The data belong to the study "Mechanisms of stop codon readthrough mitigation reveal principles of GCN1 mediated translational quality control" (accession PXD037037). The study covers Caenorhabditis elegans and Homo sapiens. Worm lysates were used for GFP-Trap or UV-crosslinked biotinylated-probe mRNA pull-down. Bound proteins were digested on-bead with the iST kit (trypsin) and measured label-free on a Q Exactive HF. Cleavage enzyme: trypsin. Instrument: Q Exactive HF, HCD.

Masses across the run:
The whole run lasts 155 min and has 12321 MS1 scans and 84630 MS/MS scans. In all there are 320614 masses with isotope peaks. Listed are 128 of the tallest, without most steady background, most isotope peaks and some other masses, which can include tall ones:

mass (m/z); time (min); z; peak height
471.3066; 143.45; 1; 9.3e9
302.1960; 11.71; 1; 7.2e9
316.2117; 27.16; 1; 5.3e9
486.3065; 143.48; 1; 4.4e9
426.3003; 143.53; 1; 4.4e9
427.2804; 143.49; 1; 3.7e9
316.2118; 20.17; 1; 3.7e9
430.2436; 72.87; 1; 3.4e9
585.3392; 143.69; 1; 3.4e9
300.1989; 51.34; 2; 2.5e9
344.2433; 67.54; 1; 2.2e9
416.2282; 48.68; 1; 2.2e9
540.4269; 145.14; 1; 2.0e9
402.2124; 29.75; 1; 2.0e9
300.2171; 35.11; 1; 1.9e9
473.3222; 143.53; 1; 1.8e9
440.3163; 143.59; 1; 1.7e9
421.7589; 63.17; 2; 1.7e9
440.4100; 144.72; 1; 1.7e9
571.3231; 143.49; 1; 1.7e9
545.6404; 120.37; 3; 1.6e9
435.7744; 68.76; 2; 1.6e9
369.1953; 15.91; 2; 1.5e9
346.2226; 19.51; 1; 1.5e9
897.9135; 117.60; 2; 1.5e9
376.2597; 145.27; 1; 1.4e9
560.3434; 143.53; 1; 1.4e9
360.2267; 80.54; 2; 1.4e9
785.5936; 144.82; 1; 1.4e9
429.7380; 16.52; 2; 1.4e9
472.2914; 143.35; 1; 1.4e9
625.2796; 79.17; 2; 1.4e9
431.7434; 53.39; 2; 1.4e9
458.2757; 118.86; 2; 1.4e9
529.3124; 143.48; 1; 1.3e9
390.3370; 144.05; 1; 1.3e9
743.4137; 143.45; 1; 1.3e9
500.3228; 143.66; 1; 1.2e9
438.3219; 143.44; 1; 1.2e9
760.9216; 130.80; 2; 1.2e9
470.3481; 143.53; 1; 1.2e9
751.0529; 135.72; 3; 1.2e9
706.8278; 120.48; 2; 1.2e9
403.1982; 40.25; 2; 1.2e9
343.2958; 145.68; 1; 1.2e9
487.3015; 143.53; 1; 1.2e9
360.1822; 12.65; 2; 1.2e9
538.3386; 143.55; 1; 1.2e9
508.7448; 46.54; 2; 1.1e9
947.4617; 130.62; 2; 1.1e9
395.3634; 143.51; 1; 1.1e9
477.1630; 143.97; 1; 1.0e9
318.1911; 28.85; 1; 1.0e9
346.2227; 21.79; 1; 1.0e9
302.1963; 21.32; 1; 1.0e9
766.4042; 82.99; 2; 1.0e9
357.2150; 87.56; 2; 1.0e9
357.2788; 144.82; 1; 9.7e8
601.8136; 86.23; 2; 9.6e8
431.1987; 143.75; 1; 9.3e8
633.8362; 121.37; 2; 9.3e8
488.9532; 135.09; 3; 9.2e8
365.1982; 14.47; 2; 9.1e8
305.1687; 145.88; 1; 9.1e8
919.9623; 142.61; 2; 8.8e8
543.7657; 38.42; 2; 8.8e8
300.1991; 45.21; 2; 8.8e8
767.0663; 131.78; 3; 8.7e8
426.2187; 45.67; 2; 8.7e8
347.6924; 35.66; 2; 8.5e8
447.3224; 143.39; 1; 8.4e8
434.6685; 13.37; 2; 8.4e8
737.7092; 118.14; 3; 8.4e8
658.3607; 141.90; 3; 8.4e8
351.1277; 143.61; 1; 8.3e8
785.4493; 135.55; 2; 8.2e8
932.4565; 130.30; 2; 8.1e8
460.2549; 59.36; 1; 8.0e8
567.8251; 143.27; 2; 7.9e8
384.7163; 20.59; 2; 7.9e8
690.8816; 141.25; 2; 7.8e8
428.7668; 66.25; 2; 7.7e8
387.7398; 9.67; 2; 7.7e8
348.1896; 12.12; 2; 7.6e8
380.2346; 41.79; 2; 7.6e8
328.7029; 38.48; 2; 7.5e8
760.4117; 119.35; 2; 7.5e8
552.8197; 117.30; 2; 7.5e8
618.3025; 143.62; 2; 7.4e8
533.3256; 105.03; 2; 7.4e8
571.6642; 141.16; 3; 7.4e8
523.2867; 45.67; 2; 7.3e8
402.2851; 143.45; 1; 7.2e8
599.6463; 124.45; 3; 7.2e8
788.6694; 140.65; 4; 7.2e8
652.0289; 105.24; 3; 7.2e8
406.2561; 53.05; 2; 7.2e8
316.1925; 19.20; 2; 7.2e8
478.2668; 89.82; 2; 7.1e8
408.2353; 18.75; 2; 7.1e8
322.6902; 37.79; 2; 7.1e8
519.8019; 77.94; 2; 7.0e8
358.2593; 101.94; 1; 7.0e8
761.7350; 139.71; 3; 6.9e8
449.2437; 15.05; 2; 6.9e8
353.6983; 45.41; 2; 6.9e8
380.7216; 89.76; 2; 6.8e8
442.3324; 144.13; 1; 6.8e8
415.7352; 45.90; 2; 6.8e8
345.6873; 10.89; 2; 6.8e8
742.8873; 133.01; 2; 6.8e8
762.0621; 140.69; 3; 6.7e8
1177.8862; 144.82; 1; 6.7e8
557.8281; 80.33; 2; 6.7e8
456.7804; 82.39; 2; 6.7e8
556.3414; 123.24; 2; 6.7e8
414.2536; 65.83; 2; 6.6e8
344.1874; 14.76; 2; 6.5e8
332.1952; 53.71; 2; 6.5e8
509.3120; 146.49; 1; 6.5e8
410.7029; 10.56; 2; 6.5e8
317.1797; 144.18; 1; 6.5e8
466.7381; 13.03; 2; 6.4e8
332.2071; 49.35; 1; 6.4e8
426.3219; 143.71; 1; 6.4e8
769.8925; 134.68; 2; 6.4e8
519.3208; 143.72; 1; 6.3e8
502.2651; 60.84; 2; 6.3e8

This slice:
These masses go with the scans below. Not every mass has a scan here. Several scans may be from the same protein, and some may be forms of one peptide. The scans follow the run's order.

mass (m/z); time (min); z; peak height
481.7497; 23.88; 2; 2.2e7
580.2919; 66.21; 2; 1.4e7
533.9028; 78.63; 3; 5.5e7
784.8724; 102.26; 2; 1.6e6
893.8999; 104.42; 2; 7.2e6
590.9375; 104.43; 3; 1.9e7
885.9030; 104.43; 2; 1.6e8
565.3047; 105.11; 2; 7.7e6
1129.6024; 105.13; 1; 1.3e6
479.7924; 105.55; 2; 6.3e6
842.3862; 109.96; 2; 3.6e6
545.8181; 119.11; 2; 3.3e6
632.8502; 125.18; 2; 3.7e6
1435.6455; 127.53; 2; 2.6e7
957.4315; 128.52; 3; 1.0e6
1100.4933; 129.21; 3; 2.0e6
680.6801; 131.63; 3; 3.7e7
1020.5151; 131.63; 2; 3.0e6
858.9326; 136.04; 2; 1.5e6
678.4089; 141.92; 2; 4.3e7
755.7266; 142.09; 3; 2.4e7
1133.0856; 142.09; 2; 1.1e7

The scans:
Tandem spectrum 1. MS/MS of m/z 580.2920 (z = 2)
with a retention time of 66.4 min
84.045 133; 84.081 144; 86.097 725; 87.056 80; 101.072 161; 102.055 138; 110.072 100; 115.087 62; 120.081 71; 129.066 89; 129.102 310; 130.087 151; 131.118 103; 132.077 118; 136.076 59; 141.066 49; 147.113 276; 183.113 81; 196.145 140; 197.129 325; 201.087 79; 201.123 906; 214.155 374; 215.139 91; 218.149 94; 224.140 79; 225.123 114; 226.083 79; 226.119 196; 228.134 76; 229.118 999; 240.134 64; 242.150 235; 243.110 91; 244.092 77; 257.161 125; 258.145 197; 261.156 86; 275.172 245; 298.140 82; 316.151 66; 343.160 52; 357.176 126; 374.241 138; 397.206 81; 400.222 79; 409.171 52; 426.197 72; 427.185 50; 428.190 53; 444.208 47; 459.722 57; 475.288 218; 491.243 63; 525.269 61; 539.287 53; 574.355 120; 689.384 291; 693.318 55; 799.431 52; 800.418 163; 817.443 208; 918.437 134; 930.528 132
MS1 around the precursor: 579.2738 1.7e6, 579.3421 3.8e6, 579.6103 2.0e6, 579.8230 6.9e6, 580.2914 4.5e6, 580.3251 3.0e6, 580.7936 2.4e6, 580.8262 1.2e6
Assignment: QLPQW[+15.9949]TENK [moderate, 80%]; or QLPNVMSDGAK [very low, 10%]; or none of these [very low, 10%]
Annotated peaks for the first candidate: y1 +K = 147.113; y2 +N = 261.156; y4 +TE = 491.243; y5 +W[+15.9949] = 693.318; y7 +PQ = 918.437; y7^2+ = 459.722; b2 +QL = 242.150; y1-H2O = 129.102; y1-NH3 = 130.087; b2-H2O = 224.140; b2-NH3 = 225.123; a1 = 101.072; a2 = 214.155; int(PQW[+15.9949]) = 428.190; imm. E-H2O = 84.045; imm. K-NH3 = 84.081; imm. L/I = 86.097; imm. N = 87.056; imm. E = 102.055

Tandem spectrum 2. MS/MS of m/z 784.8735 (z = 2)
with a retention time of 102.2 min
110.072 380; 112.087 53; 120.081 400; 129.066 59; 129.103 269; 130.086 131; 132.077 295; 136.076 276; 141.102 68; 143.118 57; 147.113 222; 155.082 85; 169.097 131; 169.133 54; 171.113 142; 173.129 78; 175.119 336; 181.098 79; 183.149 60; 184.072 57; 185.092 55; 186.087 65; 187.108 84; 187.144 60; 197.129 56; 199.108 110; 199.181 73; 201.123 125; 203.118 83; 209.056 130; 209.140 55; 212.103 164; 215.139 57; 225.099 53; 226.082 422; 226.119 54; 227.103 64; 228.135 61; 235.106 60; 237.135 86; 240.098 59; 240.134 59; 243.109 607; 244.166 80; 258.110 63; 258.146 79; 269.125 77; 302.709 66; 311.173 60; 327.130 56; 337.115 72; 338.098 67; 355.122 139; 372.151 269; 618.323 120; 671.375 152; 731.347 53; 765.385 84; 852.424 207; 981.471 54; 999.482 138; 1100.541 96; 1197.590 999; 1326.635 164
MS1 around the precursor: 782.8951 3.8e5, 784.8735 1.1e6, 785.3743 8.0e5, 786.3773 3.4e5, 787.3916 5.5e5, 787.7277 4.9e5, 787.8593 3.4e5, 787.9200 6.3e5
Assignment: NQEPTFSFTNVER [very high, 99%]
Annotated peaks: y1 +R = 175.119; y5 = 618.323; y6 +F = 765.385; y7 +S = 852.424; y8 +F = 999.482; y9 +T = 1100.541; y10 +P = 1197.590; y11 +E = 1326.635; b2 +NQ = 243.109; b3 +E = 372.151; y8-H2O = 981.471; b2-H2O = 225.099; b2-NH3 = 226.082; b3-NH3 = 355.122; int(PT-CO) = 171.113; int(PT-H2O) = 181.098; int(PT) = 199.108; int(EP) = 227.103; int(FS) = 235.106; int(QE-H2O) = 240.098; int(QE) = 258.110; imm. R-NH3 = 112.087; imm. F = 120.081

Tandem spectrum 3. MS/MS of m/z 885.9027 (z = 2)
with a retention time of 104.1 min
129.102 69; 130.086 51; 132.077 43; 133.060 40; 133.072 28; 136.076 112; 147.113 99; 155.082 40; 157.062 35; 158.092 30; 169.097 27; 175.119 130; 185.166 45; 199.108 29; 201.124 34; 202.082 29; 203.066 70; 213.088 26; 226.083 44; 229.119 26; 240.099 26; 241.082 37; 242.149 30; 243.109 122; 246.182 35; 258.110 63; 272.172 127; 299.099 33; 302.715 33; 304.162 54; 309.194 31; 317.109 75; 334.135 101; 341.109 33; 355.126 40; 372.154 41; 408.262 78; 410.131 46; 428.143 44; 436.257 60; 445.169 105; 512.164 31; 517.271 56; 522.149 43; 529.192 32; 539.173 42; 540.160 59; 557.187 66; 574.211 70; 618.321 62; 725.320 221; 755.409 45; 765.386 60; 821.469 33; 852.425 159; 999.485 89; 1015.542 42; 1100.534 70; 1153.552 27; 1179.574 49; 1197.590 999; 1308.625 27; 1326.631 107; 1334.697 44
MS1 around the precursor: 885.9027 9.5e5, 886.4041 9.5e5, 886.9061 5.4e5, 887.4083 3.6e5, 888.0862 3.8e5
Against scan 2, the neutral mass is about 202.06 Da heavier. The peaks in common include scan 2's y1, y5, y6, y7, y8, y9, y10 and y11. Moved by the same mass: scan 2's b2 to 445.169 (b4 here), b3 to 574.211 (b5 here).
Assignment: SDNQEPTFSFTNVER [very high, 99%]
Annotated peaks: y1 +R = 175.119; y2 +E = 304.162; y4 +NV = 517.271; y5 +T = 618.321; y6 +F = 765.386; y7 +S = 852.425; y8 +F = 999.485; y9 +T = 1100.534; y10 +P = 1197.590; y11 +E = 1326.631; b2 +SD = 203.066; b3 +N = 317.109; b4 +Q = 445.169; b5 +E = 574.211; y1-NH3 = 158.092; y10-H2O = 1179.574; y11-H2O = 1308.625; b3-H2O = 299.099; b4-NH3 = 428.143; b5-NH3 = 557.187; int(PT) = 199.108; int(VE-CO) = 201.124; int(VE) = 229.119; int(QE-H2O) = 240.099; int(NQ) = 243.109; int(QE) = 258.110; int(NQE) = 372.154

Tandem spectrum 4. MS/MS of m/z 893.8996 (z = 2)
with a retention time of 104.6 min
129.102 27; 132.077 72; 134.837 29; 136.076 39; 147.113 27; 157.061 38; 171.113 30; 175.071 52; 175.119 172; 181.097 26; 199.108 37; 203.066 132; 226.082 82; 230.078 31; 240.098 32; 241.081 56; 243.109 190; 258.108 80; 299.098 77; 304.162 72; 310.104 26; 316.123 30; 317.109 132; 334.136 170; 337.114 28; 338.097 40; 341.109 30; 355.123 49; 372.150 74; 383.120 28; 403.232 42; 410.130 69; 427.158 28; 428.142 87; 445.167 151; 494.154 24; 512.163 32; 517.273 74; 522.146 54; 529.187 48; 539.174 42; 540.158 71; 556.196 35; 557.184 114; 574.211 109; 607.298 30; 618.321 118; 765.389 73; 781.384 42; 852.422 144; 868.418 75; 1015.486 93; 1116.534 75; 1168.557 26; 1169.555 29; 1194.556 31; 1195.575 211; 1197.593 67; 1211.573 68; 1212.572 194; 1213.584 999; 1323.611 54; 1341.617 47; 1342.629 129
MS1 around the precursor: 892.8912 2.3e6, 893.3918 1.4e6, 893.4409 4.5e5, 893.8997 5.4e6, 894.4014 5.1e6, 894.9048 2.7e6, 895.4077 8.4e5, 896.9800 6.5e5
Assignment: unknown

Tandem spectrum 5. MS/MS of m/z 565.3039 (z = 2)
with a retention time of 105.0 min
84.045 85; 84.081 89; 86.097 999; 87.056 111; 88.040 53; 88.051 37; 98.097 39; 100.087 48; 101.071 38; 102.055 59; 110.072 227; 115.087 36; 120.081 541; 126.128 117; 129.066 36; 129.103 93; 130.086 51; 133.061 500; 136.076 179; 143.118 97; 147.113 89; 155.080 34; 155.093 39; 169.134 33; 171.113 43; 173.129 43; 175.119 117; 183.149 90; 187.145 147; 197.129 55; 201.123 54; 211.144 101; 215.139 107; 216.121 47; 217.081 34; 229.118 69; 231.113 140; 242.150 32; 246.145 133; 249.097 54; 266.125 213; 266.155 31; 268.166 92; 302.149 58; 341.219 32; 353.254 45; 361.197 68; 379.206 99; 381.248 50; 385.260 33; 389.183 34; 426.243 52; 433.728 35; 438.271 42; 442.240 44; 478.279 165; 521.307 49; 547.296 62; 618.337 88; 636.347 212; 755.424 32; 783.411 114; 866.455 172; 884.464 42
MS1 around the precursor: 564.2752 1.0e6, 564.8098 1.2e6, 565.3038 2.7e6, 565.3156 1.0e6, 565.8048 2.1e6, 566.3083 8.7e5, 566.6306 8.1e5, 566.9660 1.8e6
Assignment: HQLVSAFTLN [very high, 99%]
Annotated peaks: y1 +N = 133.061; y2 +L = 246.145; b2 +HQ = 266.125; b3 +L = 379.206; b4 +V = 478.279; b6 +SA = 636.347; b7 +F = 783.411; b8 +T = 884.464; y2-NH3 = 229.118; b2-NH3 = 249.097; b3-H2O = 361.197; b5-H2O = 547.296; b6-H2O = 618.337; b8-H2O = 866.455; b8-H2O^2+ = 433.728; a7 = 755.424; int(TL-CO) = 187.145; int(TL-H2O) = 197.129; int(TL) = 215.139; int(QL) = 242.150; int(QLV) = 341.219; imm. Q-NH3 = 84.045; imm. L/I = 86.097; imm. N = 87.056; imm. Q = 101.071; imm. H = 110.072; imm. F = 120.081

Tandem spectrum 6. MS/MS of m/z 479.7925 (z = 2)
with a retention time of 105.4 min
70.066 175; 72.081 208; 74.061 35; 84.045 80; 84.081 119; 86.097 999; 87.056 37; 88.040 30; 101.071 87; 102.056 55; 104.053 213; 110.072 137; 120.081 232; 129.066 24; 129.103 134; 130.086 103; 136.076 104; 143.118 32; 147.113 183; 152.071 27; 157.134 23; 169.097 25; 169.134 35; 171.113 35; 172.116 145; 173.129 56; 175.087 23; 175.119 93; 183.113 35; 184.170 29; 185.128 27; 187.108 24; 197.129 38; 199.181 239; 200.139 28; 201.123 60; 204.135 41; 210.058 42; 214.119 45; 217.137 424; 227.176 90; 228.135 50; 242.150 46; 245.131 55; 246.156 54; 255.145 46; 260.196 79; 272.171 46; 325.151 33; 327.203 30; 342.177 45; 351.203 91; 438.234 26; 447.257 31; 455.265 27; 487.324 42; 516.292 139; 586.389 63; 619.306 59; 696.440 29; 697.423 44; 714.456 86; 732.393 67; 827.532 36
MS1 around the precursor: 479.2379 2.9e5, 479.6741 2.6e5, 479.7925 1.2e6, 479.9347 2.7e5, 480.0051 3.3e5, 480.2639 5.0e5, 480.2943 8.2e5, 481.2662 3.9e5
Assignment: MLQVNILK [high, 95%]
Annotated peaks: y1 +K = 147.113; y2 +L = 260.196; y4 +NI = 487.324; y5 +V = 586.389; y6 +Q = 714.456; y7 +L = 827.532; b2 +ML = 245.131; y1-H2O = 129.103; y1-NH3 = 130.086; y6-NH3 = 697.423; a2 = 217.137; int(IL-CO) = 199.181; int(QV-CO) = 200.139; int(VN) = 214.119; int(IL) = 227.176; int(QV) = 228.135; int(LQ) = 242.150; int(VNI) = 327.203; int(QVN) = 342.177; imm. V = 72.081; imm. Q-NH3 = 84.045; imm. K-NH3 = 84.081; imm. L/I = 86.097; imm. N = 87.056; imm. Q = 101.071; imm. M = 104.053

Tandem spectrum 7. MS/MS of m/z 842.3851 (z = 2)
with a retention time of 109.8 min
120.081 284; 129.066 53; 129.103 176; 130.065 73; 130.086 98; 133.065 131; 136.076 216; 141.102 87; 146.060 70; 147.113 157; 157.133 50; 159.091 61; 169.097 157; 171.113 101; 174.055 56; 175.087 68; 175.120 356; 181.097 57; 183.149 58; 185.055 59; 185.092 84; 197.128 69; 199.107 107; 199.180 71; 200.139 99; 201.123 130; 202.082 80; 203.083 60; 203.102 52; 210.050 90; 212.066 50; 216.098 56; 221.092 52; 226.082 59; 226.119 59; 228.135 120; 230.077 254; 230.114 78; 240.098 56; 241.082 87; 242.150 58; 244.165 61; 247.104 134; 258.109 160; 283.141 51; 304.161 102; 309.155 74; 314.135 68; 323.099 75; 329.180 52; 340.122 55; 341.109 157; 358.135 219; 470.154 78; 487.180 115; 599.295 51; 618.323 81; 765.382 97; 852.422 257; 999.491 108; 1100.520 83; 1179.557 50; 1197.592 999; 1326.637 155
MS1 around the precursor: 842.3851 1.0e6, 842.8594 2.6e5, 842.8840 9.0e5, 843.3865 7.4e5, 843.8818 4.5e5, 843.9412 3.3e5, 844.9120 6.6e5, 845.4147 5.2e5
Against scan 3, this peptide measures about 87.04 Da lighter. Shared peaks include that scan's y1, y2, y5, y6, y7, y8, y10 and y11. Moved by the same mass: that scan's b3 to 230.077 (b2 here), b4 to 358.135 (b3 here), b5 to 487.180 (b4 here).
Assignment: DNQEPTFSFTNVER [very high, 99%]
Annotated peaks: y1 +R = 175.120; y2 +E = 304.161; y5 +TNV = 618.323; y6 +F = 765.382; y7 +S = 852.422; y8 +F = 999.491; y10 +PT = 1197.592; y10^2+ = 599.295; y11 +E = 1326.637; b2 +DN = 230.077; b3 +Q = 358.135; b4 +E = 487.180; b2-H2O = 212.066; b3-H2O = 340.122; b3-NH3 = 341.109; b4-NH3 = 470.154; a2 = 202.082; int(PT-CO) = 171.113; int(PT-H2O) = 181.097; int(PT) = 199.107; int(TN) = 216.098; int(QE-CO) = 230.114; int(QE-H2O) = 240.098; int(QE) = 258.109; imm. F = 120.081

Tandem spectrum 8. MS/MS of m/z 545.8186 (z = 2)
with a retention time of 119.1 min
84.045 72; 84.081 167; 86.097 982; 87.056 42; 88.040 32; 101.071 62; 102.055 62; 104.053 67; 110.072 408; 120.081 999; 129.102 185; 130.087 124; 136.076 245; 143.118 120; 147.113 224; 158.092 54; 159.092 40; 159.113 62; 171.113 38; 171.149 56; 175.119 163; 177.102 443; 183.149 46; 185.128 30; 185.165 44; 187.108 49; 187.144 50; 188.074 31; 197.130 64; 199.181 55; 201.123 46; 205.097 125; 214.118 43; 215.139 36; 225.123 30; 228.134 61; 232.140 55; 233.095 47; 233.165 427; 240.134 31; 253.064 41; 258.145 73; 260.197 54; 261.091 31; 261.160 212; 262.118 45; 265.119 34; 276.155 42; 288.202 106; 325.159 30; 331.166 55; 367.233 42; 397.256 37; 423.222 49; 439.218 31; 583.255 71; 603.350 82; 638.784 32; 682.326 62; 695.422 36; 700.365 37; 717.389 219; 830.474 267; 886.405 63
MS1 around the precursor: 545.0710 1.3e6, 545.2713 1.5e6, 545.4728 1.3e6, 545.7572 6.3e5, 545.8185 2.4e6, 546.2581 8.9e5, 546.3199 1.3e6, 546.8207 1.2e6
Assignment: FLINSVELR [very high, 99%]
Annotated peaks: y1 +R = 175.119; y2 +L = 288.202; y5 +SVE = 603.350; y6 +N = 717.389; y7 +I = 830.474; b2 +FL = 261.160; y1-NH3 = 158.092; y6-NH3 = 700.365; a2 = 233.165; int(SV-CO) = 159.113; int(SV) = 187.108; int(IN) = 228.134; imm. E-H2O = 84.045; imm. L/I = 86.097; imm. N = 87.056; imm. E = 102.055; imm. F = 120.081

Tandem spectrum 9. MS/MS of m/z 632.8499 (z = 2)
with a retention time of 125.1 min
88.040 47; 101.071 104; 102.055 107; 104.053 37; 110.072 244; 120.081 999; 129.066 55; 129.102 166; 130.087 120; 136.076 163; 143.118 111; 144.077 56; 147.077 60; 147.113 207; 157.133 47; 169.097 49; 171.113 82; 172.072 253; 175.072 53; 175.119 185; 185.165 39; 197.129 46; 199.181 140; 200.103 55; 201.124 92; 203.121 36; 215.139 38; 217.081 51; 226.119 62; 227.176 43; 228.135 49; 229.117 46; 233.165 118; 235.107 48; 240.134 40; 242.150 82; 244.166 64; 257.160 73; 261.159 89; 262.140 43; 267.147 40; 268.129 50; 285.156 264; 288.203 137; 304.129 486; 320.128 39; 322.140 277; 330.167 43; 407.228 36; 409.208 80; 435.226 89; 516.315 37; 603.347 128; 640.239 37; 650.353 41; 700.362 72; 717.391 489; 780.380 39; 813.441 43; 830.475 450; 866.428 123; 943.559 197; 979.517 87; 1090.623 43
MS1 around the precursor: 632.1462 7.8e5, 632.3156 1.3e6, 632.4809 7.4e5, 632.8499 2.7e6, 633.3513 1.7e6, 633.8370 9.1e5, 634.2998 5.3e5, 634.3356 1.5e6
Compared with scan 8, this peptide measures about 174.06 Da heavier. The peaks in common include scan 8's y1, y2, y5, y6 and y7. Moved by the same mass: scan 8's b2 to 435.226 (b4 here).
Assignment: SSFLINSVELR [very high, 99%]
Annotated peaks: y1 +R = 175.119; y2 +L = 288.203; y4 +VE = 516.315; y5 +S = 603.347; y6 +N = 717.391; y7 +I = 830.475; y8 +L = 943.559; y9 +F = 1090.623; b2 +SS = 175.072; b3 +F = 322.140; b4 +L = 435.226; y6-NH3 = 700.362; y7-NH3 = 813.441; y7-NH3^2+ = 407.228; b3-H2O = 304.129; a2 = 147.077; int(LI-CO) = 199.181; int(VE-CO) = 201.124; int(LI) = 227.176; int(IN) = 228.135; int(VE) = 229.117; int(FL-CO) = 233.165; int(SF) = 235.107; int(FL) = 261.159; imm. E = 102.055; imm. F = 120.081

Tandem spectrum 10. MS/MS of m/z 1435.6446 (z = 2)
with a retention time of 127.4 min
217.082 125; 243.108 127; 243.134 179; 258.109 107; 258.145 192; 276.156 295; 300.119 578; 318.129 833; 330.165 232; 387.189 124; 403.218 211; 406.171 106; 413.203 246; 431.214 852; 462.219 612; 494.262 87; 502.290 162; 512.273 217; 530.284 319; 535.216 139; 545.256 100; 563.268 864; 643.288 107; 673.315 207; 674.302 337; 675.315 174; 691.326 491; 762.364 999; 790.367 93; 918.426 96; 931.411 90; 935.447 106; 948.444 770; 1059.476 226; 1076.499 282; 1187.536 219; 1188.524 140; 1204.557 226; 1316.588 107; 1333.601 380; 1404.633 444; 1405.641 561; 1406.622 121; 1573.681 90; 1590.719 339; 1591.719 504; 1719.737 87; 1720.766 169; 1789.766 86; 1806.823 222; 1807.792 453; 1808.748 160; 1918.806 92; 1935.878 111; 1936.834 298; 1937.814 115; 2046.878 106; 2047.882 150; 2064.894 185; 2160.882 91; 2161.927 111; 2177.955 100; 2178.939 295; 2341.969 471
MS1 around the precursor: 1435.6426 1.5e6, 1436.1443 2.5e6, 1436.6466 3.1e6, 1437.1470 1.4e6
Assignment: TSELVYNQESEWAEQQWAQTGEEK [very high, 99%]
Annotated peaks: y2 +EK = 276.156; y4 +GE = 462.219; y5 +T = 563.268; y6 +Q = 691.326; y7 +A = 762.364; y8 +W = 948.444; y9 +Q = 1076.499; y10 +Q = 1204.557; y11 +E = 1333.601; y12 +A = 1404.633; y13 +W = 1590.719; y18 = 2177.955; b3 +TSE = 318.129; b4 +L = 431.214; b5 +V = 530.284; b8 +YNQ = 935.447; y2-H2O = 258.145; y3-H2O = 387.189; y5-H2O = 545.256; y6-H2O = 673.315; y6-NH3 = 674.302; y8-NH3 = 931.411; y9-NH3 = 1059.476; y10-NH3 = 1187.536; y11-NH3 = 1316.588; y13-NH3 = 1573.681; y15-NH3 = 1789.766; y16-NH3 = 1918.806; y17-NH3 = 2046.878; b3-H2O = 300.119; b4-H2O = 413.203; b5-H2O = 512.273; b7-NH3 = 790.367; b8-NH3 = 918.426; b18-H2O = 2161.927; a4 = 403.218; a5 = 502.290; int(SE) = 217.082; int(NQ) = 243.108; int(EL) = 243.134; int(QE) = 258.109; int(SEL) = 330.165; int(YNQ) = 406.171; int(YNQE) = 535.216; y12 13C = 1405.641; y13 13C = 1591.719; y17-NH3 13C = 2047.882

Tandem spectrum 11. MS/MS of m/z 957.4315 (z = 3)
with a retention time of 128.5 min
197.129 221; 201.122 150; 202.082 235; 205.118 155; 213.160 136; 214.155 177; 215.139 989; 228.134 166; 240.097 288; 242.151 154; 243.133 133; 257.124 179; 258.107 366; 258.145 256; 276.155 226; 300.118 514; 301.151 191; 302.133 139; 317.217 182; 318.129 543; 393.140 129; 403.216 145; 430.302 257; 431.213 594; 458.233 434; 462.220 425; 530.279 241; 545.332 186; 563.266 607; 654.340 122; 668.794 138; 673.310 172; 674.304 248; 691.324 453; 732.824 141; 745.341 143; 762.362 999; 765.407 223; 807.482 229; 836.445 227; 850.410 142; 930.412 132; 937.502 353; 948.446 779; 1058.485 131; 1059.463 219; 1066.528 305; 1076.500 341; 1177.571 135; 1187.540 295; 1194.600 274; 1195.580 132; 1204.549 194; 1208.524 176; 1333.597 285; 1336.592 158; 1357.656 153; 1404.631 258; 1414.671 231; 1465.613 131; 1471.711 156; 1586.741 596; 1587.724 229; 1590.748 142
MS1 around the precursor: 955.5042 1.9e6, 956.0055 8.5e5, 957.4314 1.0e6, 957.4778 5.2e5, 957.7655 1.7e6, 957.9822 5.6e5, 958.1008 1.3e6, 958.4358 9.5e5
The same neutral mass as scan 10, at another charge. Shared peaks include that scan's y5, y6, y7, y8, y9, y10, y11 and y12.
Assignment: TSELVYNQESEWAEQQWAQTGEEK [very high, 99%]
Annotated peaks: y2 +EK = 276.155; y4 +GE = 462.220; y5 +T = 563.266; y6 +Q = 691.324; y7 +A = 762.362; y8 +W = 948.446; y9 +Q = 1076.500; y10 +Q = 1204.549; y11 +E = 1333.597; y12 +A = 1404.631; b3 +TSE = 318.129; b4 +L = 431.213; b5 +V = 530.279; y2-H2O = 258.145; y6-H2O = 673.310; y6-NH3 = 674.304; y7-NH3 = 745.341; y9-H2O = 1058.485; y9-NH3 = 1059.463; y10-NH3 = 1187.540; b3-H2O = 300.118; a4 = 403.216; int(LV) = 213.160; int(EL-CO) = 215.139; int(QE-H2O) = 240.097; int(EL) = 243.133; int(QQ) = 257.124; int(QE) = 258.107; int(AQT) = 301.151

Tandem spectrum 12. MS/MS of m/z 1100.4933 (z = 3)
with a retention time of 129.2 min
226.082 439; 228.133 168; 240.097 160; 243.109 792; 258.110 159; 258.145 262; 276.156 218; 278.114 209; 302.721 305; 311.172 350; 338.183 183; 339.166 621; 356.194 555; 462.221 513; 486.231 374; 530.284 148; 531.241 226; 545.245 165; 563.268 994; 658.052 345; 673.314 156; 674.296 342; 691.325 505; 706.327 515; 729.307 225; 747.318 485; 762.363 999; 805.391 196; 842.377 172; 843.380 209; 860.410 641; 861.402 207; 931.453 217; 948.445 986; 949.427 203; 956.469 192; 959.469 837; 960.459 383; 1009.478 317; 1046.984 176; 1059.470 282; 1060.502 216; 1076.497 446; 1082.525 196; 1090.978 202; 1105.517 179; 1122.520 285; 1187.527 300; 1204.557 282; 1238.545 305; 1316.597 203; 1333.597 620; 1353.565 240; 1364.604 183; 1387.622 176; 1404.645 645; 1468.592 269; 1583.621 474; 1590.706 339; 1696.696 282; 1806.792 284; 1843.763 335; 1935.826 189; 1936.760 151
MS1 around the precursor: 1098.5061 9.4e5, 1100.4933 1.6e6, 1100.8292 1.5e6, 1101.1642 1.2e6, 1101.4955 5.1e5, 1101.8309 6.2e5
Compared with scan 10, the neutral mass is about 429.18 Da heavier. The peaks in common include that scan's y6, y7, y8, y9, y10, y11, y12 and y13. Shifted by that mass: scan 10's b3 to 747.318 (b6 here), b4 to 860.410 (b7 here), b5 to 959.469 (b8 here).
Assignment: NEK[+58.0055]TSELVYNQESEWAEQQWAQTGEEK [moderate, 70%]; or none of these [very low, 30%]
Annotated peaks: y2 +EK = 276.156; y4 +GE = 462.221; y5 +T = 563.268; y6 +Q = 691.325; y7 +A = 762.363; y8 +W = 948.445; y9 +Q = 1076.497; y10 +Q = 1204.557; y11 +E = 1333.597; y12 +A = 1404.645; y13 +W = 1590.706; y15 +SE = 1806.792; y16 +E = 1935.826; b4 = 531.241; b6 +SE = 747.318; b7 +L = 860.410; b8 +V = 959.469; b9 +Y = 1122.520; y2-H2O = 258.145; y6-H2O = 673.314; y6-NH3 = 674.296; y9-NH3 = 1059.470; y10-NH3 = 1187.527; y11-NH3 = 1316.597; y12-NH3 = 1387.622; b2-H2O = 226.082; b6-H2O = 729.307; b7-H2O = 842.377; b7-NH3 = 843.380; b9-NH3 = 1105.517; int(QE-H2O) = 240.097; int(NQ) = 243.109; int(QE) = 258.110; int(YN) = 278.114

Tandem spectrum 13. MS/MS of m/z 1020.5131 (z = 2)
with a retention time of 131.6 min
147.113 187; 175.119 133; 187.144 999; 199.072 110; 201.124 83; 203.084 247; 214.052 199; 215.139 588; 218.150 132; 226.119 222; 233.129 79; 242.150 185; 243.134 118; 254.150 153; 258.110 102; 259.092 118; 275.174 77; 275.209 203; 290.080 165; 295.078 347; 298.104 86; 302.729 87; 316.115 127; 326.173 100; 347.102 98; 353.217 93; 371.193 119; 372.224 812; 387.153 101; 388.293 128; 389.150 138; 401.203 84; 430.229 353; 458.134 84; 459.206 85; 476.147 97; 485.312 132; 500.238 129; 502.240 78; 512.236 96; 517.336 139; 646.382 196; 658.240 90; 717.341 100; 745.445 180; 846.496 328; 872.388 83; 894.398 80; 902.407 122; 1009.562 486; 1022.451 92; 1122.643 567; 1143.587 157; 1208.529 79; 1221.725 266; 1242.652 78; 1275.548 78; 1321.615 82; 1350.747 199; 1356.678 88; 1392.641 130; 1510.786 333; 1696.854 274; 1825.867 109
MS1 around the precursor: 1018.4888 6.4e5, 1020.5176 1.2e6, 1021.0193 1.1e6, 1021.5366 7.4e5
Assignment: TLEGEC[+57.0215]EVLYTVEEIKK [very high, 99%]
Annotated peaks: y1 +K = 147.113; y2 +K = 275.209; y3 +I = 388.293; y4 +E = 517.336; y5 +E = 646.382; y6 +V = 745.445; y7 +T = 846.496; y8 +Y = 1009.562; y9 +L = 1122.643; y10 +V = 1221.725; y11 +E = 1350.747; y12 +C[+57.0215] = 1510.786; y14 +GE = 1696.854; b2 +TL = 215.139; b4 +EG = 401.203; b3-H2O = 326.173; b5-H2O = 512.236; a2 = 187.144; int(TV) = 201.124; int(LE) = 243.134; int(EE) = 259.092; int(EC[+57.0215]) = 290.080; int(EGE-H2O) = 298.104; int(EGE) = 316.115; int(GEC[+57.0215]) = 347.102; int(C[+57.0215]EV) = 389.150; int(TVEE) = 459.206; int(EGEC[+57.0215]) = 476.147
Probably mixed in: IQEELANVAEESIEIPQK (2+), giving b2 = 242.150; y2 = 275.174; b3 = 371.193; y3 = 372.224; y4 = 485.312; b4 = 500.238; y10 = 1143.587

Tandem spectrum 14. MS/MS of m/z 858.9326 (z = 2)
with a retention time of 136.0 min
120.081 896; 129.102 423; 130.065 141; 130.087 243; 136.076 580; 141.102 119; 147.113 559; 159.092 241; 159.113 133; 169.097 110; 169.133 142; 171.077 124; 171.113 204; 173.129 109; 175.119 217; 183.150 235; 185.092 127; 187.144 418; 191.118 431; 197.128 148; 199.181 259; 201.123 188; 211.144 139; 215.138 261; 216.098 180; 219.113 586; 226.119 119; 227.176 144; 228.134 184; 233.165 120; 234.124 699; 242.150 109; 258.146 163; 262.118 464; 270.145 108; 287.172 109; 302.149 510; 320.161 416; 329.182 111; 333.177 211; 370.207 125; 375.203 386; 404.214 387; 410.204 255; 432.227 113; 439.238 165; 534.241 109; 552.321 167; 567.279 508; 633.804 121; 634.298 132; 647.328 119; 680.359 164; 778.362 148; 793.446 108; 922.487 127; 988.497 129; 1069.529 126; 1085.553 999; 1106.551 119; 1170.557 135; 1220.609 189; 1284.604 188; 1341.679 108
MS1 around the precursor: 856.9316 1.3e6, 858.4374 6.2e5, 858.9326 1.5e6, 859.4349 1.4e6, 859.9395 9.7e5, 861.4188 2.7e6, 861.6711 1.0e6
Assignment: AFTLNTM[+15.9949]ELIYAGEK [very high, 99%]
Annotated peaks: y1 +K = 147.113; y3 +GE = 333.177; y4 +A = 404.214; y5 +Y = 567.279; y6 +I = 680.359; y7 +L = 793.446; y8 +E = 922.487; y9 +M[+15.9949] = 1069.529; y11 +NT = 1284.604; b2 +AF = 219.113; b3 +T = 320.161; y1-H2O = 129.102; y1-NH3 = 130.087; y2-H2O = 258.146; y11-CH4SO = 1220.609; y11-H2O^2+ = 633.804; y11-NH3^2+ = 634.298; b3-H2O = 302.149; a2 = 191.118; int(TL-CO) = 187.144; int(TL-H2O) = 197.128; int(LI-CO) = 199.181; int(TL) = 215.138; int(NT) = 216.098; int(LI) = 227.176; int(LN) = 228.134; int(TLN) = 329.182; imm. F = 120.081; imm. Y = 136.076

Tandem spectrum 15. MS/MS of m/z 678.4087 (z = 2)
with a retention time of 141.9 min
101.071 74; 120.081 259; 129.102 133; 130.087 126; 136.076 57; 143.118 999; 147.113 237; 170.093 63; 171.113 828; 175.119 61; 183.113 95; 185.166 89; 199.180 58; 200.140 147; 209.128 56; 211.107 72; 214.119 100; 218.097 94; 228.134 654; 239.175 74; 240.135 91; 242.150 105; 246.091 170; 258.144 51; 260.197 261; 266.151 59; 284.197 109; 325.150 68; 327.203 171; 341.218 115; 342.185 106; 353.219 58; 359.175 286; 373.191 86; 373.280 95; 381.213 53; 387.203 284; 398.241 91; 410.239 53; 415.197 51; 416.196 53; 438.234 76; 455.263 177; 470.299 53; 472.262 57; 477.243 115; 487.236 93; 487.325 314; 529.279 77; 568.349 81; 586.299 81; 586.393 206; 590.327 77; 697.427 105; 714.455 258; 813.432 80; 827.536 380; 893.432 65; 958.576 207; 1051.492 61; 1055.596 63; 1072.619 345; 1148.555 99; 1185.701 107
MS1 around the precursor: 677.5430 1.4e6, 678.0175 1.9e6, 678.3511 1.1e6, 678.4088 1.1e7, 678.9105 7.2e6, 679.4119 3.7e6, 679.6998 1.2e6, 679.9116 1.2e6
Against scan 6, this peptide measures about 397.23 Da heavier. The peaks in common include that scan's y1, y2, y4, y5, y6 and y7.
Assignment: AVINMLQVNILK [very high, 99%]
Annotated peaks: y1 +K = 147.113; y2 +L = 260.197; y3 +I = 373.280; y4 +N = 487.325; y5 +V = 586.393; y6 +Q = 714.455; y7 +L = 827.536; y8 +M = 958.576; y9 +N = 1072.619; y10 +I = 1185.701; b2 +AV = 171.113; b3 +I = 284.197; b4 +N = 398.241; b5 +M = 529.279; y1-H2O = 129.102; y1-NH3 = 130.087; y4-NH3 = 470.299; y6-NH3 = 697.427; y9-NH3 = 1055.596; b4-NH3 = 381.213; a2 = 143.118; int(IN-CO) = 200.140; int(VN) = 214.119; int(NM-CO) = 218.097; int(IN) = 228.134; int(LQ) = 242.150; int(NM) = 246.091; int(VIN) = 327.203; int(LQV) = 341.218; int(INM) = 359.175; int(MLQ) = 373.191; int(LQVN) = 455.263; int(INML) = 472.262; int(NMLQ) = 487.236; imm. Q = 101.071

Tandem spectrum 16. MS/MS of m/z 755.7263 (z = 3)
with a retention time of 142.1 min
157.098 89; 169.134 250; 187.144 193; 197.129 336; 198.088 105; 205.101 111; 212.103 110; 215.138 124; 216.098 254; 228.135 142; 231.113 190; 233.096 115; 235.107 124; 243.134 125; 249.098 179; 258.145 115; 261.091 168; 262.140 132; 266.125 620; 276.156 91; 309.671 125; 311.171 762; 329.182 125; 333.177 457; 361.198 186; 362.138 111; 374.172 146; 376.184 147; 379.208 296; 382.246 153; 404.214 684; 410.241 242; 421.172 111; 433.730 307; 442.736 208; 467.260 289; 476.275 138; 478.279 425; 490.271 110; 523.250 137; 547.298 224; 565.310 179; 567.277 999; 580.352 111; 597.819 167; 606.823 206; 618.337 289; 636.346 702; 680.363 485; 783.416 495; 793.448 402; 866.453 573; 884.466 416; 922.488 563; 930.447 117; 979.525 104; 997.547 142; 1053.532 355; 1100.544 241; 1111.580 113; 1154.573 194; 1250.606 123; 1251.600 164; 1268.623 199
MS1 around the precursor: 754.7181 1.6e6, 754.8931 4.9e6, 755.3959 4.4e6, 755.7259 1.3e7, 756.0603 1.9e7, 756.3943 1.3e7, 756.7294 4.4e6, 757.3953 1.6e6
Against scan 5, the neutral mass is about 1135.56 Da heavier. Shared peaks include scan 5's b2, b3, b4, b6, b7 and b8. Moved by the same mass: scan 5's y1 to 1268.623 (y11 here).
Assignment: HQLVSAFTLNTMELIYAGEK [very high, 99%]
Annotated peaks: y2 +EK = 276.156; y3 +G = 333.177; y4 +A = 404.214; y5 +Y = 567.277; y6 +I = 680.363; y7 +L = 793.448; y8 +E = 922.488; y9 +M = 1053.532; y10 +T = 1154.573; y11 +N = 1268.623; b2 +HQ = 266.125; b3 +L = 379.208; b4 +V = 478.279; b5 +S = 565.310; b6 +A = 636.346; b7 +F = 783.416; b8 +T = 884.466; b8^2+ = 442.736; b9 +L = 997.547; b10 +N = 1111.580; b11^2+ +T = 606.823; y2-H2O = 258.145; y11-H2O = 1250.606; y11-NH3 = 1251.600; b2-NH3 = 249.098; b3-H2O = 361.198; b5-H2O = 547.298; b6-H2O = 618.337; b6-H2O^2+ = 309.671; b8-H2O = 866.453; b8-H2O^2+ = 433.730; b9-H2O^2+ = 490.271; b11-H2O^2+ = 597.819; int(TL-CO) = 187.144; int(TL-H2O) = 197.129; int(NT-H2O) = 198.088; int(TM-CO) = 205.101; int(TL) = 215.138; int(NT) = 216.098; int(LN) = 228.135; int(TM) = 233.096; int(YA) = 235.107; int(EL) = 243.134; int(ME) = 261.091; int(TLN-H2O) = 311.171; int(TLN) = 329.182; int(TME) = 362.138; int(MEL) = 374.172; int(YAGE) = 421.172

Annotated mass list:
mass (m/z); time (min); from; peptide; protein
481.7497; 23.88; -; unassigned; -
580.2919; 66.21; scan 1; QLPQW[+15.9949]TENK (uncertain); vit-6, if the peptide is right
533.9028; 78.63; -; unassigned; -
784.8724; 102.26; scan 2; NQEPTFSFTNVER; vit-6
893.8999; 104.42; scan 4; unassigned; -
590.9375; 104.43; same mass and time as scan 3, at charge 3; SDNQEPTFSFTNVER; vit-6
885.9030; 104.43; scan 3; SDNQEPTFSFTNVER; vit-6
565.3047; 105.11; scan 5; HQLVSAFTLN; vit-6
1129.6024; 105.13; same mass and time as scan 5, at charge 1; HQLVSAFTLN; vit-6
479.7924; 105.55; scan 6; MLQVNILK; vit-6
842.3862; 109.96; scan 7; DNQEPTFSFTNVER; vit-6
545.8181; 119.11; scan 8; FLINSVELR; vit-6
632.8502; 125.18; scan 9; SSFLINSVELR; vit-6
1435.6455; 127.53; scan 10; TSELVYNQESEWAEQQWAQTGEEK; vit-6
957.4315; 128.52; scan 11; TSELVYNQESEWAEQQWAQTGEEK; vit-6
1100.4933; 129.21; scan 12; NEK[+58.0055]TSELVYNQESEWAEQQWAQTGEEK (uncertain); vit-6, if the peptide is right
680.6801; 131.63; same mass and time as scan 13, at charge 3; TLEGEC[+57.0215]EVLYTVEEIKK; vit-6
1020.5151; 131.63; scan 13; TLEGEC[+57.0215]EVLYTVEEIKK; vit-6
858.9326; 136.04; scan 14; AFTLNTM[+15.9949]ELIYAGEK; vit-6
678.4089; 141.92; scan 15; AVINMLQVNILK; vit-6
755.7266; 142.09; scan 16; HQLVSAFTLNTMELIYAGEK; vit-6
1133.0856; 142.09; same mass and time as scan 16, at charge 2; HQLVSAFTLNTMELIYAGEK; vit-6

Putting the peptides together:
- Scans 2, 3, 5, 6, 7, 8, 9, 10, 11, 13, 14, 15 and 16: 12 peptides of Vitellogenin-6 (vit-6, P18948). These scans cover residues 151-162, 172-203, 258-268, 280-299 and 311-334 of its 1651 residues. Scans 1 and 12 may belong here too.